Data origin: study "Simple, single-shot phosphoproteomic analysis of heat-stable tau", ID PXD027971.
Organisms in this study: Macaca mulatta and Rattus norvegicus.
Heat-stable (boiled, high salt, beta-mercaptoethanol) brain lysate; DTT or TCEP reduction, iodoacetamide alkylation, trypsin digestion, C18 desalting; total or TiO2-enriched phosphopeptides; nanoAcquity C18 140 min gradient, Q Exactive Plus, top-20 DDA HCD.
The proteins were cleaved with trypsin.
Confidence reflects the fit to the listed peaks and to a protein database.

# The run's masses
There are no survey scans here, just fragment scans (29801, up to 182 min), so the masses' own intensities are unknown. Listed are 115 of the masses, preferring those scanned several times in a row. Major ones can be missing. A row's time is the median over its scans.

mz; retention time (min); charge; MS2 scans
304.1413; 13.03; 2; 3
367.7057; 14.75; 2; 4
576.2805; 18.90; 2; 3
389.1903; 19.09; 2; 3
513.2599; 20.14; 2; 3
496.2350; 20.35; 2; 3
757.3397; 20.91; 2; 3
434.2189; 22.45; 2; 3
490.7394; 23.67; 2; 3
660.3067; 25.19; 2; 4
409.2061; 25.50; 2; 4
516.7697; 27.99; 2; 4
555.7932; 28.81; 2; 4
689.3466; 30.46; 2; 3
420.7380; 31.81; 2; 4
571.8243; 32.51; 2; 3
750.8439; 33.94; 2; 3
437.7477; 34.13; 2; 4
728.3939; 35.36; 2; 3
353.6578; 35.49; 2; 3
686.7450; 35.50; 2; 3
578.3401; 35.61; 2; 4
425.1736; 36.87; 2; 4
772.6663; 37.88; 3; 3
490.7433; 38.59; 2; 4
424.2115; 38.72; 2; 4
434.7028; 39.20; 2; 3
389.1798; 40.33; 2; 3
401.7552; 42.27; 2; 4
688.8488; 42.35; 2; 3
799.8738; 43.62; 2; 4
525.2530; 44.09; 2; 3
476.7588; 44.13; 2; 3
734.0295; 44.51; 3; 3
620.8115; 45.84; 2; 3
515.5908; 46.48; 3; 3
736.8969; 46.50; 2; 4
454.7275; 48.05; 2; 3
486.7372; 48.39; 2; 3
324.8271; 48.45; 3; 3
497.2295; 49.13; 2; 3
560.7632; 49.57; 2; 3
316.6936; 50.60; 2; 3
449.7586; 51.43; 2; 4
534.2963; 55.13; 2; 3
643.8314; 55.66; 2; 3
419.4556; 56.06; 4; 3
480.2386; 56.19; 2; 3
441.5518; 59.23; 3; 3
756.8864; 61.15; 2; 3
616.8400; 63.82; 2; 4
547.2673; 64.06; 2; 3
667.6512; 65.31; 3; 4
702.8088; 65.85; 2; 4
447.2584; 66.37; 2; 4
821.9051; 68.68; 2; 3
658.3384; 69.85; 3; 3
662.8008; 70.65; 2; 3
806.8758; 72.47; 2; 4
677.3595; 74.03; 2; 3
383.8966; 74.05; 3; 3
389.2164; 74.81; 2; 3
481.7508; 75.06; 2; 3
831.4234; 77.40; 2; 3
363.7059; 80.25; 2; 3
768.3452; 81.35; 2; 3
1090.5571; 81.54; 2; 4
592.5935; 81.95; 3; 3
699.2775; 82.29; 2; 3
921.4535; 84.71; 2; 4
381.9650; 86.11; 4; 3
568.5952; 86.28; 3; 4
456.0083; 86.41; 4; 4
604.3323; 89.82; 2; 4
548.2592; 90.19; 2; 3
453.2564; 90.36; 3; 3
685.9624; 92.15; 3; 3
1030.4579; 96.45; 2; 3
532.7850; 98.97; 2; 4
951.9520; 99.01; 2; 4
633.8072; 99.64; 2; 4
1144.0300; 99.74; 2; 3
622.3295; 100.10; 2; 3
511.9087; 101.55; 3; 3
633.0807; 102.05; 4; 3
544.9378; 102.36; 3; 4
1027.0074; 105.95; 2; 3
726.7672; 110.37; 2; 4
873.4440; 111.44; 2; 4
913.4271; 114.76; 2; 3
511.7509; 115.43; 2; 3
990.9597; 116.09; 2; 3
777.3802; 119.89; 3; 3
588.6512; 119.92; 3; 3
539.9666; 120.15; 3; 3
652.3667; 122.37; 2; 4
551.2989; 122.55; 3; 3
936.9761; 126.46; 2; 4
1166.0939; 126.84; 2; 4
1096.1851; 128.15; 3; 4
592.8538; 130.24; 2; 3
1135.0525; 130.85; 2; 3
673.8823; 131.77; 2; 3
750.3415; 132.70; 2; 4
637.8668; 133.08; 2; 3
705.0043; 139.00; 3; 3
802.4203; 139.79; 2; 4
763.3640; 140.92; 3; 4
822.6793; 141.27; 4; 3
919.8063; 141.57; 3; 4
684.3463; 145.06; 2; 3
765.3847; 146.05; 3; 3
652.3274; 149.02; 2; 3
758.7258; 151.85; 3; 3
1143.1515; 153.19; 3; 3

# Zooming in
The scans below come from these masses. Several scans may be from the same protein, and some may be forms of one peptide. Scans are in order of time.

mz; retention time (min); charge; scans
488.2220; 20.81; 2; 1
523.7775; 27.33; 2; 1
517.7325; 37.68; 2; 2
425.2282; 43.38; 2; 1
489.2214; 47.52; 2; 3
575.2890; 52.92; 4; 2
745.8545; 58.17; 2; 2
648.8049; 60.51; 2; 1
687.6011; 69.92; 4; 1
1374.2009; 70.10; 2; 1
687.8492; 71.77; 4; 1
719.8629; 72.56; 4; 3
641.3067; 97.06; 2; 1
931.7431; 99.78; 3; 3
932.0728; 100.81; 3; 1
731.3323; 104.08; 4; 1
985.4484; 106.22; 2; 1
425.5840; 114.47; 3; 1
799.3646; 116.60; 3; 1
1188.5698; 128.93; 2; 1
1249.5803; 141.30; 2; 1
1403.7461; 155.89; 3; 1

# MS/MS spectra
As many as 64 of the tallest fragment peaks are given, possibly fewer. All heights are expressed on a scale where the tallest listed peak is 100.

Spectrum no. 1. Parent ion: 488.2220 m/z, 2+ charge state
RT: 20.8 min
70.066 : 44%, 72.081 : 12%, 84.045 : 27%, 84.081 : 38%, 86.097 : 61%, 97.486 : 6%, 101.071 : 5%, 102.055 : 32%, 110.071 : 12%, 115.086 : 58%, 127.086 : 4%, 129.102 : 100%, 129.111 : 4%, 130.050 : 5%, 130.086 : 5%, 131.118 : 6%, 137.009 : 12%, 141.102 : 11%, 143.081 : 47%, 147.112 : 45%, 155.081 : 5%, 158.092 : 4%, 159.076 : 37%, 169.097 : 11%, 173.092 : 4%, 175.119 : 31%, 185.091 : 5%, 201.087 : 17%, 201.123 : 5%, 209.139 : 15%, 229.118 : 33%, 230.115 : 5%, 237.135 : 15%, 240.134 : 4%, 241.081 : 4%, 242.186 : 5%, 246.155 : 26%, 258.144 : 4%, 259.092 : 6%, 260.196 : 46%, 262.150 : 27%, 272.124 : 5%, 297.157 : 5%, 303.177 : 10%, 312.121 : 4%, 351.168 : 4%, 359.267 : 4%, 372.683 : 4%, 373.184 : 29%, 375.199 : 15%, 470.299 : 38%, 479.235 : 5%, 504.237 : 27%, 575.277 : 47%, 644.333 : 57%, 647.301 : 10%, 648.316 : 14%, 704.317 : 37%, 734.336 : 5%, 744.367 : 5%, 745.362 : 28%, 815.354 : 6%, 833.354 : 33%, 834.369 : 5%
Assigned peaks: 175.12: y1 +R; 246.16: y2 +A; 375.20: y3 +E; 504.24: y4 +E; 575.28: y5 +A; 704.32: y6 +E; 833.35: y7 +E; 143.08: b2 +AA; 272.12: b3 +E; 158.09: y1-NH3; 815.35: y7-H2O; 115.09: a2; 84.05: imm. E-H2O; 102.06: imm. E
Peptide matches:
1. AAEEAEEAR [99%]
Protein: Plectin (PLEC, F7ABN9)

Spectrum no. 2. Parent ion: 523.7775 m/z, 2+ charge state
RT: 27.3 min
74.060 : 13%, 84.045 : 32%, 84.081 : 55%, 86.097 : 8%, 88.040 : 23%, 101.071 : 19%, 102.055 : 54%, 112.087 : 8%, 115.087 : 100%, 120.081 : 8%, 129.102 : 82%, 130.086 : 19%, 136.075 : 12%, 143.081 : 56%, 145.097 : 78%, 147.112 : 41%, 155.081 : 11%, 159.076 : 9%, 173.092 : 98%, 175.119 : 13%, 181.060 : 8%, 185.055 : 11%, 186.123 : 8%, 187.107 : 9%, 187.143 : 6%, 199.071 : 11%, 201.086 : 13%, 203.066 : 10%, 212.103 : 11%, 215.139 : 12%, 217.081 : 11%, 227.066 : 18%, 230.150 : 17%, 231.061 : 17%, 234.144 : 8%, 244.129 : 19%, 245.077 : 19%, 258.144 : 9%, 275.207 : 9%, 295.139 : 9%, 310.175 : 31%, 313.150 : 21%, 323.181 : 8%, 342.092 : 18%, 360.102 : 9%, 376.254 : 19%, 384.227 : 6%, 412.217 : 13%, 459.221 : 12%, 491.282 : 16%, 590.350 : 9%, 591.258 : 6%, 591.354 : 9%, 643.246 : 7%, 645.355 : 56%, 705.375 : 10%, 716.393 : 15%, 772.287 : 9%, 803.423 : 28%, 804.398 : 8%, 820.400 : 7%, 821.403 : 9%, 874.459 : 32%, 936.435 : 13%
Assigned peaks: 147.11: y1 +K; 234.14: y2 +S; 645.36: y6; 323.18: y6^2; 716.39: y7 +A; 803.42: y8 +S; 874.46: y9 +A; 173.09: b2 +TA; 244.13: b3 +A; 129.10: y1-H2O; 130.09: y1-NH3; 155.08: b2-H2O; 313.15: b4-H2O; 74.06: a1; 145.10: a2; 412.22: internal-PTNV; 84.08: imm. K-NH3
Peptide matches:
1. TAASAPTNVSK [99%]
Protein: RalBP1-associated Eps domain-containing protein 1 isoform a (REPS1, G7MQ88)

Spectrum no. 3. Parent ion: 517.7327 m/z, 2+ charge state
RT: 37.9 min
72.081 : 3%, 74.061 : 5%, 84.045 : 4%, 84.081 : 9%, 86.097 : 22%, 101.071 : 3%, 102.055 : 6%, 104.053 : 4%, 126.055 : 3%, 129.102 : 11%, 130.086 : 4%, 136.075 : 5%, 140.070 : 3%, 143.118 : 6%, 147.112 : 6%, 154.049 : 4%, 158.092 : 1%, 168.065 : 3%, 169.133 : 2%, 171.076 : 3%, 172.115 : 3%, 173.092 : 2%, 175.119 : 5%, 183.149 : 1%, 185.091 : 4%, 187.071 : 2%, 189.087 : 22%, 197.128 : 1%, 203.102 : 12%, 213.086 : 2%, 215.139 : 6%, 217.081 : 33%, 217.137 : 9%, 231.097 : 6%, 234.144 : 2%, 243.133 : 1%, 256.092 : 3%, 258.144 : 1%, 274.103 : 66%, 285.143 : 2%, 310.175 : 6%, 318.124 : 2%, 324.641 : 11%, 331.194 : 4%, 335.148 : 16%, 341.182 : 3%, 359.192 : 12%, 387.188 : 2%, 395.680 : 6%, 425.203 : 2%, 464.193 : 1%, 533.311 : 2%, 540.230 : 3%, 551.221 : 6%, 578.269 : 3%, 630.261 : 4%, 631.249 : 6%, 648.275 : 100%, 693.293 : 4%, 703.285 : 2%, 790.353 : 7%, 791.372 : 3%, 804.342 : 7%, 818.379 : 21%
Assigned peaks: 175.12: y1 +R; 335.15: y2 +C(cam); 464.19: y3 +E; 551.22: y4 +S; 648.28: y5 +P; 324.64: y5^2; 818.38: y7 +GL; 217.08: b2 +SE; 274.10: b3 +G; 387.19: b4 +L; 158.09: y1-NH3; 318.12: y2-NH3; 630.26: y5-H2O; 631.25: y5-NH3; 256.09: b3-H2O; 189.09: a2; 359.19: a4; 185.09: internal-PS; 187.07: internal-EG; 84.05: imm. E-H2O; 86.10: imm. L/I; 102.06: imm. E
Peptide matches:
1. SEGLPSEC(cam)R [99%]
Protein: Homeodomain-only protein (HOPX, F7EU22)

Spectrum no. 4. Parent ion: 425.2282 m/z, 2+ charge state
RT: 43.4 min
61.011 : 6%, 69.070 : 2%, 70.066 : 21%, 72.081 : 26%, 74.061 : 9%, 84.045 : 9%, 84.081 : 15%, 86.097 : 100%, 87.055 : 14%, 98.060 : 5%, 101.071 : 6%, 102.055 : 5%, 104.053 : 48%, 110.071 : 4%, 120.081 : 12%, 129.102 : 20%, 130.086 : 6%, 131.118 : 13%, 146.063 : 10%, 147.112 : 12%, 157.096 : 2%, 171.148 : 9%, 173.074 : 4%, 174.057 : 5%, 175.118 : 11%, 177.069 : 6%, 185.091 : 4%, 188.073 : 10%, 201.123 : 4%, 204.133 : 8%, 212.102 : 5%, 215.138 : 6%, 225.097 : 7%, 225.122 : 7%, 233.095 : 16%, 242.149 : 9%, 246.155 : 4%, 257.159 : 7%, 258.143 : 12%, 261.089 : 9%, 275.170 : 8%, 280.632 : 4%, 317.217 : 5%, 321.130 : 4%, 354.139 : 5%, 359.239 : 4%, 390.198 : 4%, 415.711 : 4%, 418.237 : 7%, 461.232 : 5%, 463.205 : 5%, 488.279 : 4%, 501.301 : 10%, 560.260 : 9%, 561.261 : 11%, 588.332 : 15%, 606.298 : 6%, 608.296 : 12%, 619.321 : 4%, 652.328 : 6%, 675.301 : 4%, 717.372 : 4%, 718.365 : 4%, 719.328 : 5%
Assigned peaks: 147.11: y1 +K; 275.17: y2 +Q; 390.20: y3 +D; 461.23: y4 +A; 608.30: y5 +F; 242.15: b2 +IQ; 129.10: y1-H2O; 130.09: y1-NH3; 257.16: y2-H2O; 258.14: y2-NH3; 719.33: y6-NH3; 225.12: b2-NH3; 84.05: imm. Q-NH3; 84.08: imm. K-NH3; 86.10: imm. L/I; 101.07: imm. Q; 120.08: imm. F
Peptide matches:
1. IQFADQK [90%]
Protein: Adenosylhomocysteinase like 2 (AHCYL2, F6TAH9)

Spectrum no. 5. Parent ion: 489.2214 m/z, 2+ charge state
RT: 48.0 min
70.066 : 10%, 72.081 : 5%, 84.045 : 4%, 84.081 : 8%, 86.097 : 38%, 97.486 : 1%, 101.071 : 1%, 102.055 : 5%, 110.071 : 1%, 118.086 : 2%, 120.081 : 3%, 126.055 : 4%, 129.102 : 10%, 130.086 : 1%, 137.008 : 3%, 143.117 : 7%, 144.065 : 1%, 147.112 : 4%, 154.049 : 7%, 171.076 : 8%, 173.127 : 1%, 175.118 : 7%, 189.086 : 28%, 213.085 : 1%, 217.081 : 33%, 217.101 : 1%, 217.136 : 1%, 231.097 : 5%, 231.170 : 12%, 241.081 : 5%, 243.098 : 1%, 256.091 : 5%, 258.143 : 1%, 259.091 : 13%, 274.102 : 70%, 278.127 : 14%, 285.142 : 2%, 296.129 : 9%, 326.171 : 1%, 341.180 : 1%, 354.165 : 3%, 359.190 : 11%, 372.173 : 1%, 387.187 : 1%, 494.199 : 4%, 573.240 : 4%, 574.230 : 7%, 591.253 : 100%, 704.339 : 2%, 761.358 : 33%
Relative to scan 3, this peptide measures about 57.02 Da lighter. The peaks in common include scan 3's b2, b3, b4 and y1. Moved by the same mass, divided by the ion's charge: scan 3's y2 to 278.13, y4 to 494.20, y5 to 591.25, y5^2 to 296.13, y7 to 761.36.
Assigned peaks: 175.12: y1 +R; 278.13: y2 +C; 494.20: y4 +SE; 591.25: y5 +P; 296.13: y5^2; 704.34: y6 +L; 761.36: y7 +G; 217.08: b2 +SE; 274.10: b3 +G; 387.19: b4 +L; 573.24: y5-H2O; 574.23: y5-NH3; 372.17: y7-H2O^2; 256.09: b3-H2O; 189.09: a2; 359.19: a4; 70.07: imm. P; 84.05: imm. E-H2O; 86.10: imm. L/I; 102.06: imm. E
Peptide matches:
1. SEGLPSECR [99%]
Protein: Homeodomain-only protein (HOPX, F7EU22)

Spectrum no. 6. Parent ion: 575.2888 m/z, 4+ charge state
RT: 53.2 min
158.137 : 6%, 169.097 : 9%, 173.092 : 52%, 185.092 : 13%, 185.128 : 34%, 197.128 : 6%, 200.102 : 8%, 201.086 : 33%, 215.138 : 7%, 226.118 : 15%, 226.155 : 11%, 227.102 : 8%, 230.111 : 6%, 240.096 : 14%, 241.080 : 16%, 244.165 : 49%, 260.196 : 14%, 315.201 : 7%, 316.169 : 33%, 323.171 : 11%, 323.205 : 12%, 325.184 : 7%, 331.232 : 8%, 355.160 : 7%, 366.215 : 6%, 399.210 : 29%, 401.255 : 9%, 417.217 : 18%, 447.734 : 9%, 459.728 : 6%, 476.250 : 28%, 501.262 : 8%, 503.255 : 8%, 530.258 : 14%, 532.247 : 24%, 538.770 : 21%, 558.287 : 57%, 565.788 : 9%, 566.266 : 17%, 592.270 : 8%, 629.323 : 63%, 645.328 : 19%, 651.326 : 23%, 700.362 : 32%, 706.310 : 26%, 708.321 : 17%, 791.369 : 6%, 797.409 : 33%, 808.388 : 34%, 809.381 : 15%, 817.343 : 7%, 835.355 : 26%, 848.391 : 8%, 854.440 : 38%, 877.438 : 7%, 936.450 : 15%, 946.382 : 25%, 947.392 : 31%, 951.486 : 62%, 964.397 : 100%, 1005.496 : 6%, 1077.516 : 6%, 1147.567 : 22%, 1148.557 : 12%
Assigned peaks: 244.17: y2 +PK; 315.20: y3 +A; 501.26: y5 +GE; 558.29: y6 +G; 629.32: y7 +A; 700.36: y8 +A; 797.41: y9 +P; 399.21: y9^2; 854.44: y10 +G; 951.49: y11 +P; 476.25: y11^2; 201.09: b2 +AE; 1077.52: b10; 226.16: y2-H2O; 1005.50: y12-NH3; 503.26: y12-NH3^2; 538.77: y13-NH3^2; 530.26: b10-H2O^2; 173.09: a2; 169.10: internal-AP; 200.10: internal-QA; 226.12: internal-APG; 227.10: internal-EP; 323.17: internal-APGP; 323.21: internal-PPK; 355.16: internal-PEQ
Peptide matches:
1. AEPPKAPEQEQAAPGPAAGGEAPK [90%]
Protein: Brain abundant membrane attached signal protein 1 (BASP1, H9ERL9)

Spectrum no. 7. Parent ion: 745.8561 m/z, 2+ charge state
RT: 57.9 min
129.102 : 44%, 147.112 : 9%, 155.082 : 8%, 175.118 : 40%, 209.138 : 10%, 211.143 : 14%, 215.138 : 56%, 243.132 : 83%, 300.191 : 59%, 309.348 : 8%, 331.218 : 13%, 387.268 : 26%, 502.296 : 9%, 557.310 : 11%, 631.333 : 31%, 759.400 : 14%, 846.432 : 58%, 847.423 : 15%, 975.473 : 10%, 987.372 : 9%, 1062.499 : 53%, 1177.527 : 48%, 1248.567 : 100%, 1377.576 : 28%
Assigned peaks: 175.12: y1 +R; 387.27: y3 +VI; 502.30: y4 +D; 631.33: y5 +E; 759.40: y6 +Q; 846.43: y7 +S; 975.47: y8 +E; 1062.50: y9 +S; 1177.53: y10 +D; 1248.57: y11 +A; 243.13: b2 +IE; 215.14: a2
Peptide matches:
1. IEADSESQEDVIR [90%]
Protein: BH3-interacting domain death agonist (BID, F6WQU1)

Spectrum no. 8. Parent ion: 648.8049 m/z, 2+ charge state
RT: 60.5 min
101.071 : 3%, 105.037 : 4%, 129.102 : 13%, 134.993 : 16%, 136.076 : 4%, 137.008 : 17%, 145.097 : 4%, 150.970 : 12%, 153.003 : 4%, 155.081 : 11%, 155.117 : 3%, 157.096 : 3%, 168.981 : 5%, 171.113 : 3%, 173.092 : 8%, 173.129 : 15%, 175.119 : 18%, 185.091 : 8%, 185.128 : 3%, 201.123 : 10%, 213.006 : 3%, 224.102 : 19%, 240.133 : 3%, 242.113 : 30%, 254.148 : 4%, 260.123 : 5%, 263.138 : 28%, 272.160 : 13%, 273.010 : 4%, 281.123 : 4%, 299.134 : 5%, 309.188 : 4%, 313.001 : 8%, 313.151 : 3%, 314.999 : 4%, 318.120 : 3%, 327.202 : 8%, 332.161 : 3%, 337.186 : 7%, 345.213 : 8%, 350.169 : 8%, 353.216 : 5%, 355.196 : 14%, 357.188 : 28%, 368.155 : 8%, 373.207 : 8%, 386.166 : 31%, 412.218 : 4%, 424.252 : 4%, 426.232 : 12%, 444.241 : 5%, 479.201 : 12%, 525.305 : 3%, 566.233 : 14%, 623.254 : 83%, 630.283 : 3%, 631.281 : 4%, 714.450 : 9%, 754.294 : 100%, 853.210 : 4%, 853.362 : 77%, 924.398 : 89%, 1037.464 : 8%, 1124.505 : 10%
Assigned peaks: 175.12: y1 +R; 479.20: y4 +GSC(cam); 566.23: y5 +S; 623.25: y6 +G; 754.29: y7 +M; 853.36: y8 +V; 924.40: y9 +A; 1124.51: y11 +SI; 173.09: b2 +AT; 260.12: b3 +S; 373.21: b4 +I; 444.24: b5 +A; 318.12: y2-NH3; 155.08: b2-H2O; 242.11: b3-H2O; 355.20: b4-H2O; 426.23: b5-H2O; 525.31: b6-H2O; 145.10: a2; 345.21: a4; 171.11: internal-AV; 173.13: internal-SI-CO; 185.13: internal-IA; 201.12: internal-SI; 254.15: internal-SIA-H2O; 272.16: internal-SIA
Peptide matches:
1. ATSIAVMGSGSC(cam)R [99%]
Protein: Dystroglycan 1 (DAG1, I0FPJ6)

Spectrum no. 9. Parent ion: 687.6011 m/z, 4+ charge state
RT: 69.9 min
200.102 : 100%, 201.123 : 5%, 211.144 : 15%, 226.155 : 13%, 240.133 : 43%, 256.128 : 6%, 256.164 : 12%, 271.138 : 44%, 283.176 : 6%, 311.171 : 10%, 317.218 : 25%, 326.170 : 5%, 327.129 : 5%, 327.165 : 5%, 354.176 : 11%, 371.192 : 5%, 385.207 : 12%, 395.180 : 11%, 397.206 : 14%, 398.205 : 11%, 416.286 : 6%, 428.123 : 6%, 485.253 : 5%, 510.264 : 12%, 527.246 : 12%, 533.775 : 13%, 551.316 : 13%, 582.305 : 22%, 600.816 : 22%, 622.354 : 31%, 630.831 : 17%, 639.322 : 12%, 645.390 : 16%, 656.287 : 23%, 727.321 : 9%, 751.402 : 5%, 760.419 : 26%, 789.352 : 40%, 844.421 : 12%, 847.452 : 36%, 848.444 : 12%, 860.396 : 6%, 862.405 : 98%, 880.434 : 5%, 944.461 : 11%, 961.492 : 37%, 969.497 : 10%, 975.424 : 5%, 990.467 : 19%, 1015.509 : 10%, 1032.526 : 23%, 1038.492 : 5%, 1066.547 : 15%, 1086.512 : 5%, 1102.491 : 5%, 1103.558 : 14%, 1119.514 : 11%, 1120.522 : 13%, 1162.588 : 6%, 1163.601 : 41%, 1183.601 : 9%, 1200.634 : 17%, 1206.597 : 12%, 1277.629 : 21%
Assigned peaks: 317.22: y3 +AVK; 416.29: y4 +V; 645.39: y6 +QT; 760.42: y7 +D; 847.45: y8 +S; 961.49: y9 +N; 1032.53: y10 +A; 1103.56: y11 +A; 600.82: y12^2 +P; 200.10: b2 +AQ; 271.14: b3 +A; 510.26: b6 +PAA; 944.46: y9-NH3; 1015.51: y10-NH3; 1183.60: y12-NH3; 240.13: internal-APA; 311.17: internal-APAA; 326.17: internal-PVE; 327.17: internal-PAAS; 354.18: internal-PAAN; 397.21: internal-PVEA; 398.21: internal-PAASA; 527.25: internal-PAASAE; 551.32: internal-PKPVE; 622.35: internal-PKPVEA
Peptide matches:
1. AQAPAASAEEPKPVEAPAANSDQTVAVK [90%]
Protein: Brain abundant membrane attached signal protein 1 (BASP1, H9ERL9)

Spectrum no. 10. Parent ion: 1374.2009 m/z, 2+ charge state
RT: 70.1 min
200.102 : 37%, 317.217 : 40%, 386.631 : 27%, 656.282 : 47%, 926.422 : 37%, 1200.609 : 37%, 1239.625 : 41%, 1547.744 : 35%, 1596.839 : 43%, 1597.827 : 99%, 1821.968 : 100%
Assigned peaks: 317.22: y3 +AVK; 1200.61: y12; 1596.84: y16; 1821.97: y18 +PK; 200.10: b2 +AQ; 926.42: b10; 1547.74: b16
Peptide matches:
1. AQAPAASAEEPKPVEAPAANSDQTVAVK [60%]
Protein: Brain abundant membrane attached signal protein 1 (BASP1, H9ERL9), if the peptide is right

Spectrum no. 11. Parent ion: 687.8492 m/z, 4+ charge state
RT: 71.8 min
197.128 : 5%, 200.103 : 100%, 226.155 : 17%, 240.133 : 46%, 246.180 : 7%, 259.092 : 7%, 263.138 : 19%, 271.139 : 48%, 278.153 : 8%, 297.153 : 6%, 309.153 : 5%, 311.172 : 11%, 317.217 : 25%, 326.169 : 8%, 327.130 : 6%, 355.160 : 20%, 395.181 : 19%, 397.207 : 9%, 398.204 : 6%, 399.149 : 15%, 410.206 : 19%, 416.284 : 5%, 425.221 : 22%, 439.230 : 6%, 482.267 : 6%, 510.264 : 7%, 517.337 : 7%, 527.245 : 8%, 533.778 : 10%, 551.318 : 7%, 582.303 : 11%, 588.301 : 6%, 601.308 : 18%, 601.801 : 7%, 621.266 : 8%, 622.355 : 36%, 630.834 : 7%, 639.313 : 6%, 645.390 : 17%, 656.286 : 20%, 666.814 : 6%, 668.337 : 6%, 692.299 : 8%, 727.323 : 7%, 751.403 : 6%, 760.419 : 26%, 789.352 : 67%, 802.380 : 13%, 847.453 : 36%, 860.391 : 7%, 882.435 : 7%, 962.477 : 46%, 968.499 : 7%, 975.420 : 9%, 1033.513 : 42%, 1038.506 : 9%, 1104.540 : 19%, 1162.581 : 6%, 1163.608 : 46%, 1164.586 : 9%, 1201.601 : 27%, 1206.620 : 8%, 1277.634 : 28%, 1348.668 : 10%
Against scan 9, the neutral mass is about 0.99 Da heavier. Shared peaks include that scan's b2, b3, b6, y3, y4, y6, y7 and y8. Shifted by that mass, divided by the ion's charge: scan 9's y9 to 962.48, y10 to 1033.51, y11 to 1104.54, y12^2 to 601.31.
Assigned peaks: 246.18: y2 +VK; 317.22: y3 +A; 416.28: y4 +V; 517.34: y5 +T; 645.39: y6 +Q; 760.42: y7 +D; 847.45: y8 +S; 962.48: y9 +N(deam); 1033.51: y10 +A; 1104.54: y11 +A; 1201.60: y12 +P; 601.31: y12^2; 200.10: b2 +AQ; 271.14: b3 +A; 439.23: b5 +PA; 510.26: b6 +A; 668.34: b8 +SA; 197.13: internal-PV; 226.16: internal-PK; 240.13: internal-APA; 259.09: internal-EE; 297.15: internal-QAP; 311.17: internal-APAA; 326.17: internal-PVE; 355.16: internal-PAAN(deam); 397.21: internal-PVEA; 398.20: internal-PAASA; 527.25: internal-PAASAE; 551.32: internal-PKPVE; 622.36: internal-PKPVEA
Peptide matches:
1. AQAPAASAEEPKPVEAPAAN(deam)SDQTVAVK [99%]
Protein: Brain abundant membrane attached signal protein 1 (BASP1, H9ERL9)

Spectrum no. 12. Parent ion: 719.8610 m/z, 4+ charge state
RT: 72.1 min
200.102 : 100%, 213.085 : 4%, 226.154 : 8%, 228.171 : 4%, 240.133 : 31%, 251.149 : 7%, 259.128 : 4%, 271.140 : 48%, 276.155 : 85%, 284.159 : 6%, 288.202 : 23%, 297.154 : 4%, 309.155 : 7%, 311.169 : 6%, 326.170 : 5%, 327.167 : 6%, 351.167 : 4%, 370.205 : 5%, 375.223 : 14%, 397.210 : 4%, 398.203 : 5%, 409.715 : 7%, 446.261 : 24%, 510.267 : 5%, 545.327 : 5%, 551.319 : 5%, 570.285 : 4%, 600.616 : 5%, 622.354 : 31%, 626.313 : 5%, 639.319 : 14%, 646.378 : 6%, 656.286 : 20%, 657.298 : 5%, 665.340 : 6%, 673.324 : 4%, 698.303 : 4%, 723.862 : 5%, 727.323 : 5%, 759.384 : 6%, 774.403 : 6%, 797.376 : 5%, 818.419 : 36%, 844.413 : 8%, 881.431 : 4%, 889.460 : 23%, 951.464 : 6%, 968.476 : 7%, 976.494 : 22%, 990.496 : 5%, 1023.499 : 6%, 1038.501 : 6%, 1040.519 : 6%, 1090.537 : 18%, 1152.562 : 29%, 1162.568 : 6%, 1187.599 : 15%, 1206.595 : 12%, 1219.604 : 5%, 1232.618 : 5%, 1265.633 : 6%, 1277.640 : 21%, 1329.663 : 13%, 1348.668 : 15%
Compared with scan 9, the neutral mass is about 129.04 Da heavier. Shared peaks include scan 9's b2, b3 and b6. Moved by the same mass: scan 9's y3 to 446.26 (y4 here), y4 to 545.33 (y5 here), y7 to 889.46 (y8 here), y8 to 976.49 (y9 here), y9 to 1090.54 (y10 here).
Assigned peaks: 276.16: y2 +KE; 375.22: y3 +V; 446.26: y4 +A; 545.33: y5 +V; 646.38: y6 +T; 889.46: y8 +DQ; 976.49: y9 +S; 1090.54: y10 +N; 1232.62: y12 +AA; 1329.66: y13 +P; 665.34: y13^2; 1040.52: y20^2; 1219.60: y24^2; 200.10: b2 +AQ; 271.14: b3 +A; 510.27: b6 +PAA; 797.38: b9 +SAE; 259.13: y2-NH3; 351.17: b4-NH3; 226.15: internal-PK; 228.17: internal-VK; 240.13: internal-APA; 297.15: internal-QAP; 311.17: internal-APAA; 326.17: internal-PVE; 327.17: internal-PAAS; 397.21: internal-PVEA; 398.20: internal-PAASA; 551.32: internal-PKPVE; 622.35: internal-PKPVEA
Peptide matches:
1. AQAPAASAEEPKPVEAPAANSDQTVAVKE [99%]
Protein: Brain abundant membrane attached signal protein 1 (BASP1, H9ERL9)

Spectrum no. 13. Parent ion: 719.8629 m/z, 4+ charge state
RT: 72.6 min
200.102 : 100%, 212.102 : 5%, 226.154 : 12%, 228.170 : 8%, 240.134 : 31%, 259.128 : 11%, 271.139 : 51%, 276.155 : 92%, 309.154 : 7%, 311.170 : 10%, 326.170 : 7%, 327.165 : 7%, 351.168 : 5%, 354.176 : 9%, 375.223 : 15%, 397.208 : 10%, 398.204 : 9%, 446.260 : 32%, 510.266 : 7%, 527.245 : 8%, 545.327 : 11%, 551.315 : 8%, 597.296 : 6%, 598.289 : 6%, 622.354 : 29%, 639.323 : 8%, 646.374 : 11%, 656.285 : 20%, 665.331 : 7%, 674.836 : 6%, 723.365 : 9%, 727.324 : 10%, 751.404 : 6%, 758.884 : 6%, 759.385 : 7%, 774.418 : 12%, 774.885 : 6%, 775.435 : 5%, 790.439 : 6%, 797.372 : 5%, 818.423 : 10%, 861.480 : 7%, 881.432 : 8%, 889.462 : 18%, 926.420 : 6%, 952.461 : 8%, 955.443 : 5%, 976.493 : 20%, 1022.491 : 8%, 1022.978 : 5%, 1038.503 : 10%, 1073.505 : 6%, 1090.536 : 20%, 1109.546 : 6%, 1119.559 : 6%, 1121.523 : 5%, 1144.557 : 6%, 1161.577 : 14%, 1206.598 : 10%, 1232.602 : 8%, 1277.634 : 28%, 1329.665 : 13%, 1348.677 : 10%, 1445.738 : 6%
The same precursor as scan 12. Shared peaks include scan 12's y5, y6, y8, y9, y10, y12, y13 and y13^2.
Assigned peaks: 276.16: y2 +KE; 375.22: y3 +V; 446.26: y4 +A; 545.33: y5 +V; 646.37: y6 +T; 889.46: y8 +DQ; 976.49: y9 +S; 1090.54: y10 +N; 1161.58: y11 +A; 1232.60: y12 +A; 1329.67: y13 +P; 665.33: y13^2; 200.10: b2 +AQ; 271.14: b3 +A; 510.27: b6 +PAA; 597.30: b7 +S; 797.37: b9 +AE; 926.42: b10 +E; 259.13: y2-NH3; 1073.51: y10-NH3; 351.17: b4-NH3; 226.15: internal-PK; 228.17: internal-VK; 240.13: internal-APA; 311.17: internal-APAA; 326.17: internal-PVE; 327.17: internal-PAAS; 354.18: internal-PAAN; 397.21: internal-PVEA; 398.20: internal-PAASA; 527.25: internal-PAASAE; 551.32: internal-PKPVE; 622.35: internal-PKPVEA
Peptide matches:
1. AQAPAASAEEPKPVEAPAANSDQTVAVKE [99%]
Protein: Brain abundant membrane attached signal protein 1 (BASP1, H9ERL9)

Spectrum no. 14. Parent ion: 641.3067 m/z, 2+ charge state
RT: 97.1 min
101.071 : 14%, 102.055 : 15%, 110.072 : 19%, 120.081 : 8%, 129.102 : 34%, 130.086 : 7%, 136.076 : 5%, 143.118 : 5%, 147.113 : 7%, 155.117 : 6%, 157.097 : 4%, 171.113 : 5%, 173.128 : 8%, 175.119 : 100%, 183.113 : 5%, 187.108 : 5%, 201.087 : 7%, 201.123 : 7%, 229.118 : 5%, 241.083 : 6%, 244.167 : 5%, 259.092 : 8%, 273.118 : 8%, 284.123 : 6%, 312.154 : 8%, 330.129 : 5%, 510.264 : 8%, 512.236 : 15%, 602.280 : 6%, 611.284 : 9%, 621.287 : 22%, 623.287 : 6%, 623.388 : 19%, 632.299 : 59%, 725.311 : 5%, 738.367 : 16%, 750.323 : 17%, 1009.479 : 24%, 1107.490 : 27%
Assigned peaks: none made
Peptide matches: unassigned

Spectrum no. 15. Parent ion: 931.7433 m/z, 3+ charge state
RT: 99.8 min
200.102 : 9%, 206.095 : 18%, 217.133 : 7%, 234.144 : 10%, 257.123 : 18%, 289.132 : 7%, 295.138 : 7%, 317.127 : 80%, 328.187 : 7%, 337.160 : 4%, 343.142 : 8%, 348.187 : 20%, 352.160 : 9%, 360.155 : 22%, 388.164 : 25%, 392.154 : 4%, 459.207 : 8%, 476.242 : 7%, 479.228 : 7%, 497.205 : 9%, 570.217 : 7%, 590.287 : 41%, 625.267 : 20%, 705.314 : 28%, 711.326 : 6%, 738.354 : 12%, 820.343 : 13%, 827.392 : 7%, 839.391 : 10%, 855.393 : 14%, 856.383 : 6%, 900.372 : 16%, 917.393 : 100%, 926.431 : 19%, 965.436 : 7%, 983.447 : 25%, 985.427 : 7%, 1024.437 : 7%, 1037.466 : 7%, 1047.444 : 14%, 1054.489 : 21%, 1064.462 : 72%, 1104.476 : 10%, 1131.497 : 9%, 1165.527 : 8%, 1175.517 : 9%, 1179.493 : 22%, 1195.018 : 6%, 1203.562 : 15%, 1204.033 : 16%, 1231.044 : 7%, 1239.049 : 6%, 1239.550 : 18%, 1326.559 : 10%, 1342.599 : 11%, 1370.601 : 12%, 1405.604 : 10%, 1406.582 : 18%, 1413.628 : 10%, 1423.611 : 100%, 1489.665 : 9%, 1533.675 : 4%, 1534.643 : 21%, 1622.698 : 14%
Assigned peaks: 234.14: y2 +SK; 348.19: y3 +N; 476.24: y4 +Q; 590.29: y5 +N; 705.31: y6 +D; 820.34: y7 +D; 917.39: y8 +P; 1064.46: y9 +F; 1179.49: y10 +D; 1326.56: y11 +F; 1423.61: y12 +P; 1622.70: y14 +AQ; 1024.44: y18^2; 1131.50: y20^2 +TI; 1239.05: y23^2 +AGS; 317.13: b3 +MGQ; 388.16: b4 +A; 1370.60: b14; 900.37: y8-NH3; 1047.44: y9-NH3; 1405.60: y12-H2O; 1406.58: y12-NH3; 1534.64: y13-NH3; 1195.02: y22-NH3^2; 856.38: b17-H2O^2; 289.13: a3; 200.10: internal-QA; 257.12: internal-GQA; 337.16: internal-HAQ; 360.16: internal-PFD; 570.22: internal-PDDNQ; 1239.55: y23^2 13C
Peptide matches:
1. MGQAGSTISNSHAQPFDFPDDNQNSK [99%]
Protein: Gap junction protein (GJA1, F7C314)

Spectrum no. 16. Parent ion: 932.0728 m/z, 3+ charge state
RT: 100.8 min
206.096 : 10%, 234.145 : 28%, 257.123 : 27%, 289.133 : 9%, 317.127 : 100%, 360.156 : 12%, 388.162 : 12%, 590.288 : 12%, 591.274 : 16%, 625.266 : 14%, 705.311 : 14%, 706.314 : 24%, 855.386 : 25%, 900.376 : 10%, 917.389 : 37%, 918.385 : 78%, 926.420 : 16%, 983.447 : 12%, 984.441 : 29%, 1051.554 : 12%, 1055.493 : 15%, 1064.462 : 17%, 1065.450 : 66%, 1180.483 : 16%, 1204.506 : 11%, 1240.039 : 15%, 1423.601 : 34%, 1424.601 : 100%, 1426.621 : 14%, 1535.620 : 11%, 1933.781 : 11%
Relative to scan 15, the neutral mass is about 0.99 Da heavier. Recurring here: scan 15's b3, b4 and y2. Shifted by that mass: that scan's y5 to 591.27, y6 to 706.31, y8 to 918.39, y9 to 1065.45, y10 to 1180.48.
Assigned peaks: 234.15: y2 +SK; 591.27: y5 +NQN(deam); 706.31: y6 +D; 918.39: y8 +PD; 1065.45: y9 +F; 1180.48: y10 +D; 1424.60: y12 +PF; 317.13: b3 +MGQ; 388.16: b4 +A; 900.38: y8-H2O; 1535.62: y13-NH3; 289.13: a3; 257.12: internal-GQA; 360.16: internal-PFD
Peptide matches:
1. MGQAGSTISNSHAQPFDFPDDNQN(deam)SK [65%]
2. MGQAGSTISNSHAQPFDFPDDN(deam)QNSK [15%]
3. MGQAGSTISNSHAQPFDFPDDNQ(deam)NSK [10%]
Same sequence; the site is what is uncertain.
Protein: Gap junction protein (GJA1, F7C314)

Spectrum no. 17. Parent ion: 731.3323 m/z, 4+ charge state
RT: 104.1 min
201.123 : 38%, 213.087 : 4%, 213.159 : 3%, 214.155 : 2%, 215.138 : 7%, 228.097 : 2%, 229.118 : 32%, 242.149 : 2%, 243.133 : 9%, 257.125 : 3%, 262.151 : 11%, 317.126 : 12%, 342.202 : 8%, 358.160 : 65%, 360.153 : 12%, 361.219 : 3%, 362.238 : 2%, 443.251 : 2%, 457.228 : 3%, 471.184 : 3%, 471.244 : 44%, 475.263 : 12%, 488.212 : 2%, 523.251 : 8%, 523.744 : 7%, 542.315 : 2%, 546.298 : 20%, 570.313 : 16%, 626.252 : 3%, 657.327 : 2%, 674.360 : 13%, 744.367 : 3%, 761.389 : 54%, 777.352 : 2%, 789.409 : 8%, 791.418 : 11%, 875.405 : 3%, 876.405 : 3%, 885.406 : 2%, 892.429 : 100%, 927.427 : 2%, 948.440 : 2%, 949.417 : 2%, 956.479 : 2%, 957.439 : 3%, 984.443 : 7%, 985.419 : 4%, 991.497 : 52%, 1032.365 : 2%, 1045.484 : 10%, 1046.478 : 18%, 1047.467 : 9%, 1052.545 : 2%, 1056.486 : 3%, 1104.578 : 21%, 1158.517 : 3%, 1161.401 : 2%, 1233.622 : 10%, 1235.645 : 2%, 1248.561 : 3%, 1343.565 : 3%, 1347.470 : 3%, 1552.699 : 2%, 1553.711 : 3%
Assigned peaks: 362.24: y3 +SKK; 949.42: y8; 1046.48: y9 +P; 523.74: y9^2; 1552.70: y13; 876.41: y15^2 +AQ; 1045.48: y18^2 +NSH; 317.13: b3 +MGQ; 1553.71: y13 13C
Peptide matches:
1. MGQAGSTISNSHAQPFDFPDDNQN(deam)SKK [35%]
2. MGQAGSTISNSHAQPFDFPDDN(deam)QNSKK [25%]
3. MGQAGSTISNSHAQPFDFPDDNQ(deam)NSKK [15%]
Same sequence; the site is what is uncertain.
Protein: Gap junction protein (GJA1, F7C314), if the peptide is right

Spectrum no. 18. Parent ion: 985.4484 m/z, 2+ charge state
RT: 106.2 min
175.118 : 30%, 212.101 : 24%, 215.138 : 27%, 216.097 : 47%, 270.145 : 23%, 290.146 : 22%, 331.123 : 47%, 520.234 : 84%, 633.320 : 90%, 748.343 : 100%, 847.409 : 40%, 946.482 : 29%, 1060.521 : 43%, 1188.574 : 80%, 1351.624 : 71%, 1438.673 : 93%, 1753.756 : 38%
Assigned peaks: 175.12: y1 +R; 290.15: y2 +D; 520.23: y4 +TE; 633.32: y5 +L; 748.34: y6 +D; 847.41: y7 +V; 946.48: y8 +V; 1060.52: y9 +N; 1188.57: y10 +Q; 1438.67: y12 +SY; 216.10: b2 +SQ; 331.12: b3 +D; 215.14: internal-LT
Peptide matches:
1. SQDAESYQNVVDLTEDR as its M+1 isotope [99%]
Protein: Paternally-expressed gene 3 protein (EGK_11120, G7NNX9)

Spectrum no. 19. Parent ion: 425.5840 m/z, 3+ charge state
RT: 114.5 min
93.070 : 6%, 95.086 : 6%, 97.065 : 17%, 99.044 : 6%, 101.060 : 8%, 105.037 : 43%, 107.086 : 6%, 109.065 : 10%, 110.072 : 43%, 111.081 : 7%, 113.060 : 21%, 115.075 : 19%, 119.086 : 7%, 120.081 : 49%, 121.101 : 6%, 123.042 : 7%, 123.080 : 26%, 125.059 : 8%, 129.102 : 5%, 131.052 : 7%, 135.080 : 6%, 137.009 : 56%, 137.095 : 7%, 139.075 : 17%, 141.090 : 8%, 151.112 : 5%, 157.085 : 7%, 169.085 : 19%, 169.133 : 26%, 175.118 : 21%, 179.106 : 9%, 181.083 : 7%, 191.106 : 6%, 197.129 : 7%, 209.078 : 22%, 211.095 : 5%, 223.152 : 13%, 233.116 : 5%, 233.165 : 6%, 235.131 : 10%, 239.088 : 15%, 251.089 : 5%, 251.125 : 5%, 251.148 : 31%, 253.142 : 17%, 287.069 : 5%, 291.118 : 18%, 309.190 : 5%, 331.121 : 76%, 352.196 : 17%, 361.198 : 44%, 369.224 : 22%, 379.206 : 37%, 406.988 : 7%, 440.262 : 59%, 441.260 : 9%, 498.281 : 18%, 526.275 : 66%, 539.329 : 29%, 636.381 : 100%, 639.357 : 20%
Assigned peaks: 175.12: y1 +R; 369.22: y3 +PP; 440.26: y4 +A; 539.33: y5 +V; 636.38: y6 +P; 251.15: b2 +HL; 379.21: b3 +Q; 526.28: b4 +F; 639.36: b5 +I; 352.20: y3-NH3; 361.20: b3-H2O; 223.15: a2; 498.28: a4; 169.13: internal-PV-CO; 197.13: internal-PV; 110.07: imm. H; 120.08: imm. F
Peptide matches:
1. HLQFIPVAPPR [99%]
Protein: Dystroglycan 1 (DAG1, I0FPJ6)

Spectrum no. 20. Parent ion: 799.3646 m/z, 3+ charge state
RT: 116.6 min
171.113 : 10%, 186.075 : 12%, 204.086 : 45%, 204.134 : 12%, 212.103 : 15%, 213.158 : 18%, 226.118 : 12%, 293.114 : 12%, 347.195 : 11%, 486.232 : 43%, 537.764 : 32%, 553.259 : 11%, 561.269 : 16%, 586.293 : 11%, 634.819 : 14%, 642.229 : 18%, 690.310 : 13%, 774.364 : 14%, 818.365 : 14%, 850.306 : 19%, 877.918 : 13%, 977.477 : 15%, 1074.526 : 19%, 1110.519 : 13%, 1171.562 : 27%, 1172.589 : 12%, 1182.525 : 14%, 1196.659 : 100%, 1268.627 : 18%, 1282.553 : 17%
Assigned peaks: 204.13: y2 +GK; 561.27: y5 +PME; 977.48: y9; 1074.53: y10 +P; 537.76: y10^2; 1171.56: y11 +P; 586.29: y11^2; 1268.63: y12 +P; 634.82: y12^2; 877.92: y16^2; 642.23: b6
Peptide matches:
1. DEDPNAPPYQ(deam)PPPPFTAPMEGK [75%]
2. DEDPNAPPYQPPPPFTAPMEGK as its M+1 isotope [10%]
A deamidated peptide is hard to tell from a heavier isotope of the unmodified one.
Protein: Dystroglycan 1 (DAG1, I0FPJ6)

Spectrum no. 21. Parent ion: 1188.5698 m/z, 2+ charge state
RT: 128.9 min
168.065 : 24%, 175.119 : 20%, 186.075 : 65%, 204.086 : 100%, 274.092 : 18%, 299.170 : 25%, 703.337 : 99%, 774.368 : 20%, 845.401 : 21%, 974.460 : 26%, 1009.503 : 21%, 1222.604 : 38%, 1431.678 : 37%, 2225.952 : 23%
Assigned peaks: 175.12: y1 +R; 703.34: y6; 774.37: y7 +A; 845.40: y8 +A; 974.46: y9 +E; 1431.68: y13; 299.17: b3 +GLQ
Peptide matches:
1. GLQVQEGTMSWALEAAPQTSDR as its M+1 isotope [90%]
Protein: NAC alpha domain containing (NACAD, A0A1D5RG26)

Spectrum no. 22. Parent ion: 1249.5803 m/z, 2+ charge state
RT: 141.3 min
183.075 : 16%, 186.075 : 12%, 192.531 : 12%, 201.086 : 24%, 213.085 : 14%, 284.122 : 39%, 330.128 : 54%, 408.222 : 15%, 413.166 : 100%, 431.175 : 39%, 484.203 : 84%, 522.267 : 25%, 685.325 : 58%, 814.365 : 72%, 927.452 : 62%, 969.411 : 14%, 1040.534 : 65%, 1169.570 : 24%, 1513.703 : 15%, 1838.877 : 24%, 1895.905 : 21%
Assigned peaks: 408.22: y3 +FNK; 522.27: y4 +N; 685.33: y5 +Y; 814.37: y6 +E; 927.45: y7 +L; 1040.53: y8 +I; 1169.57: y9 +E; 1838.88: y15; 1895.91: y16 +G; 201.09: b2 +(ac)-SA; 330.13: b3 +E; 431.18: b4 +T; 183.08: b2-H2O; 413.17: b4-H2O; 484.20: b5-H2O; 969.41: b10-H2O
Peptide matches:
1. (ac)-SAETATGPTEDQVEILEYNFNK [99%]
Protein: Homeodomain-only protein (HOPX, F7EU22)

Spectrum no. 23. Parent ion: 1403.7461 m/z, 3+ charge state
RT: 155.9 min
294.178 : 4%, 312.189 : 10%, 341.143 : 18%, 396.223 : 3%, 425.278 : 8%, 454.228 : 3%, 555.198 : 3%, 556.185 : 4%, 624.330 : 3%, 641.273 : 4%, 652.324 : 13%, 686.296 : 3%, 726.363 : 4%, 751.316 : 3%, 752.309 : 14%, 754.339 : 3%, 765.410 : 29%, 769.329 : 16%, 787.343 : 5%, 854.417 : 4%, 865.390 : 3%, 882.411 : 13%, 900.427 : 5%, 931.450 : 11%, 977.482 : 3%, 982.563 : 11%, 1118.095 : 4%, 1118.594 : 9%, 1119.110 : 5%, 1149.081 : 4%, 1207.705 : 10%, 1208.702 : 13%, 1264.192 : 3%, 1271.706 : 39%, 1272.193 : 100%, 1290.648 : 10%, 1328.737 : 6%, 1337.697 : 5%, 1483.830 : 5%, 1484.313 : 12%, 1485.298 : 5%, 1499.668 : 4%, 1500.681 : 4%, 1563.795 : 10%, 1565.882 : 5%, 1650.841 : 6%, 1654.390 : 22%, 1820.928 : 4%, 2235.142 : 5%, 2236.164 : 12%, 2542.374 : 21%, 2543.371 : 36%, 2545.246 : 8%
Assigned peaks: 982.56: y10; 1207.71: y12 +PK; 1565.88: y16; 2236.16: y22; 1118.59: y22^2; 2543.37: y25 +PPL; 1272.19: y25^2; 1328.74: y26^2 +I; 1484.31: y29^2 +PTI; 1654.39: y32^2 +PQD; 686.30: b6; 787.34: b7 +T; 900.43: b8 +L; 555.20: b5-H2O; 556.19: b5-NH3; 769.33: b7-H2O; 882.41: b8-H2O; 294.18: internal-TLP-H2O; 312.19: internal-TLP; 341.14: internal-PQD; 454.23: internal-LPQD; 652.32: internal-PQDPTI; 1208.70: y12 13C
Peptide matches:
1. QAEEDLTLPQDPTIIPPLPLQ(deam)DTDLSSAPKPVAAATTVPR as its M+2 isotope [85%]
Protein: NAC alpha domain containing (NACAD, A0A1D5RG26)

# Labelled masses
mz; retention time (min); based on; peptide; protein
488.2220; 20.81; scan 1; AAEEAEEAR; PLEC
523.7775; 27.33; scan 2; TAASAPTNVSK; REPS1
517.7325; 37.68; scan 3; SEGLPSEC(cam)R; HOPX
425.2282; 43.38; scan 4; IQFADQK; AHCYL2
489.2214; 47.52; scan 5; SEGLPSECR; HOPX
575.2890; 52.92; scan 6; AEPPKAPEQEQAAPGPAAGGEAPK; BASP1
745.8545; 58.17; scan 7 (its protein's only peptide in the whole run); IEADSESQEDVIR; BID (rests on one peptide)
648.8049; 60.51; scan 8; ATSIAVMGSGSC(cam)R; DAG1
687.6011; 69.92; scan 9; AQAPAASAEEPKPVEAPAANSDQTVAVK; BASP1
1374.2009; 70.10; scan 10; AQAPAASAEEPKPVEAPAANSDQTVAVK (uncertain); BASP1, if the peptide is right
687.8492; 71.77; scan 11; AQAPAASAEEPKPVEAPAAN(deam)SDQTVAVK; BASP1
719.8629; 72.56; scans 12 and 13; AQAPAASAEEPKPVEAPAANSDQTVAVKE; BASP1
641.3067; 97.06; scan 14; not assigned; -
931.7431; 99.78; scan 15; MGQAGSTISNSHAQPFDFPDDNQNSK; GJA1
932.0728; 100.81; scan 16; MGQAGSTISNSHAQPFDFPDDNQN(deam)SK (site uncertain); GJA1
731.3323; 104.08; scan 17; MGQAGSTISNSHAQPFDFPDDNQN(deam)SKK (only a guess); GJA1, if the peptide is right
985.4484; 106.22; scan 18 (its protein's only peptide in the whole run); SQDAESYQNVVDLTEDR as its M+1 isotope; Paternally-expressed gene 3 protein (G7NNX9) (rests on one peptide)
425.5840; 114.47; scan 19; HLQFIPVAPPR; DAG1
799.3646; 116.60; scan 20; DEDPNAPPYQ(deam)PPPPFTAPMEGK (uncertain); DAG1
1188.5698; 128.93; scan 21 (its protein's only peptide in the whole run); GLQVQEGTMSWALEAAPQTSDR as its M+1 isotope; NACAD (rests on one peptide)
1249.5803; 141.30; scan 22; (ac)-SAETATGPTEDQVEILEYNFNK; HOPX
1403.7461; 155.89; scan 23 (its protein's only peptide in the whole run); QAEEDLTLPQDPTIIPPLPLQ(deam)DTDLSSAPKPVAAATTVPR as its M+2 isotope; NACAD (rests on one peptide)

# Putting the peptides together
- Scans 3, 5 and 22: 2 peptides of Homeodomain-only protein (HOPX, F7EU22). These scans cover residues 2-23 and 61-69 of its 73 residues.
- Scans 6, 9, 11, 12 and 13: 3 peptides of Brain abundant membrane attached signal protein 1 (BASP1, H9ERL9). These scans cover residues 98-121 and 199-227 of its 227 residues. Scan 10 may belong here too.
- Scans 8, 19 and 20: 3 peptides of Dystroglycan 1 (DAG1, I0FPJ6). These scans cover residues 701-724 and 854-875 of its 894 residues.
- Scans 21 and 23: 2 peptides of NAC alpha domain containing (NACAD, A0A1D5RG26). These scans cover residues 432-453 and 708-747 of its 1623 residues.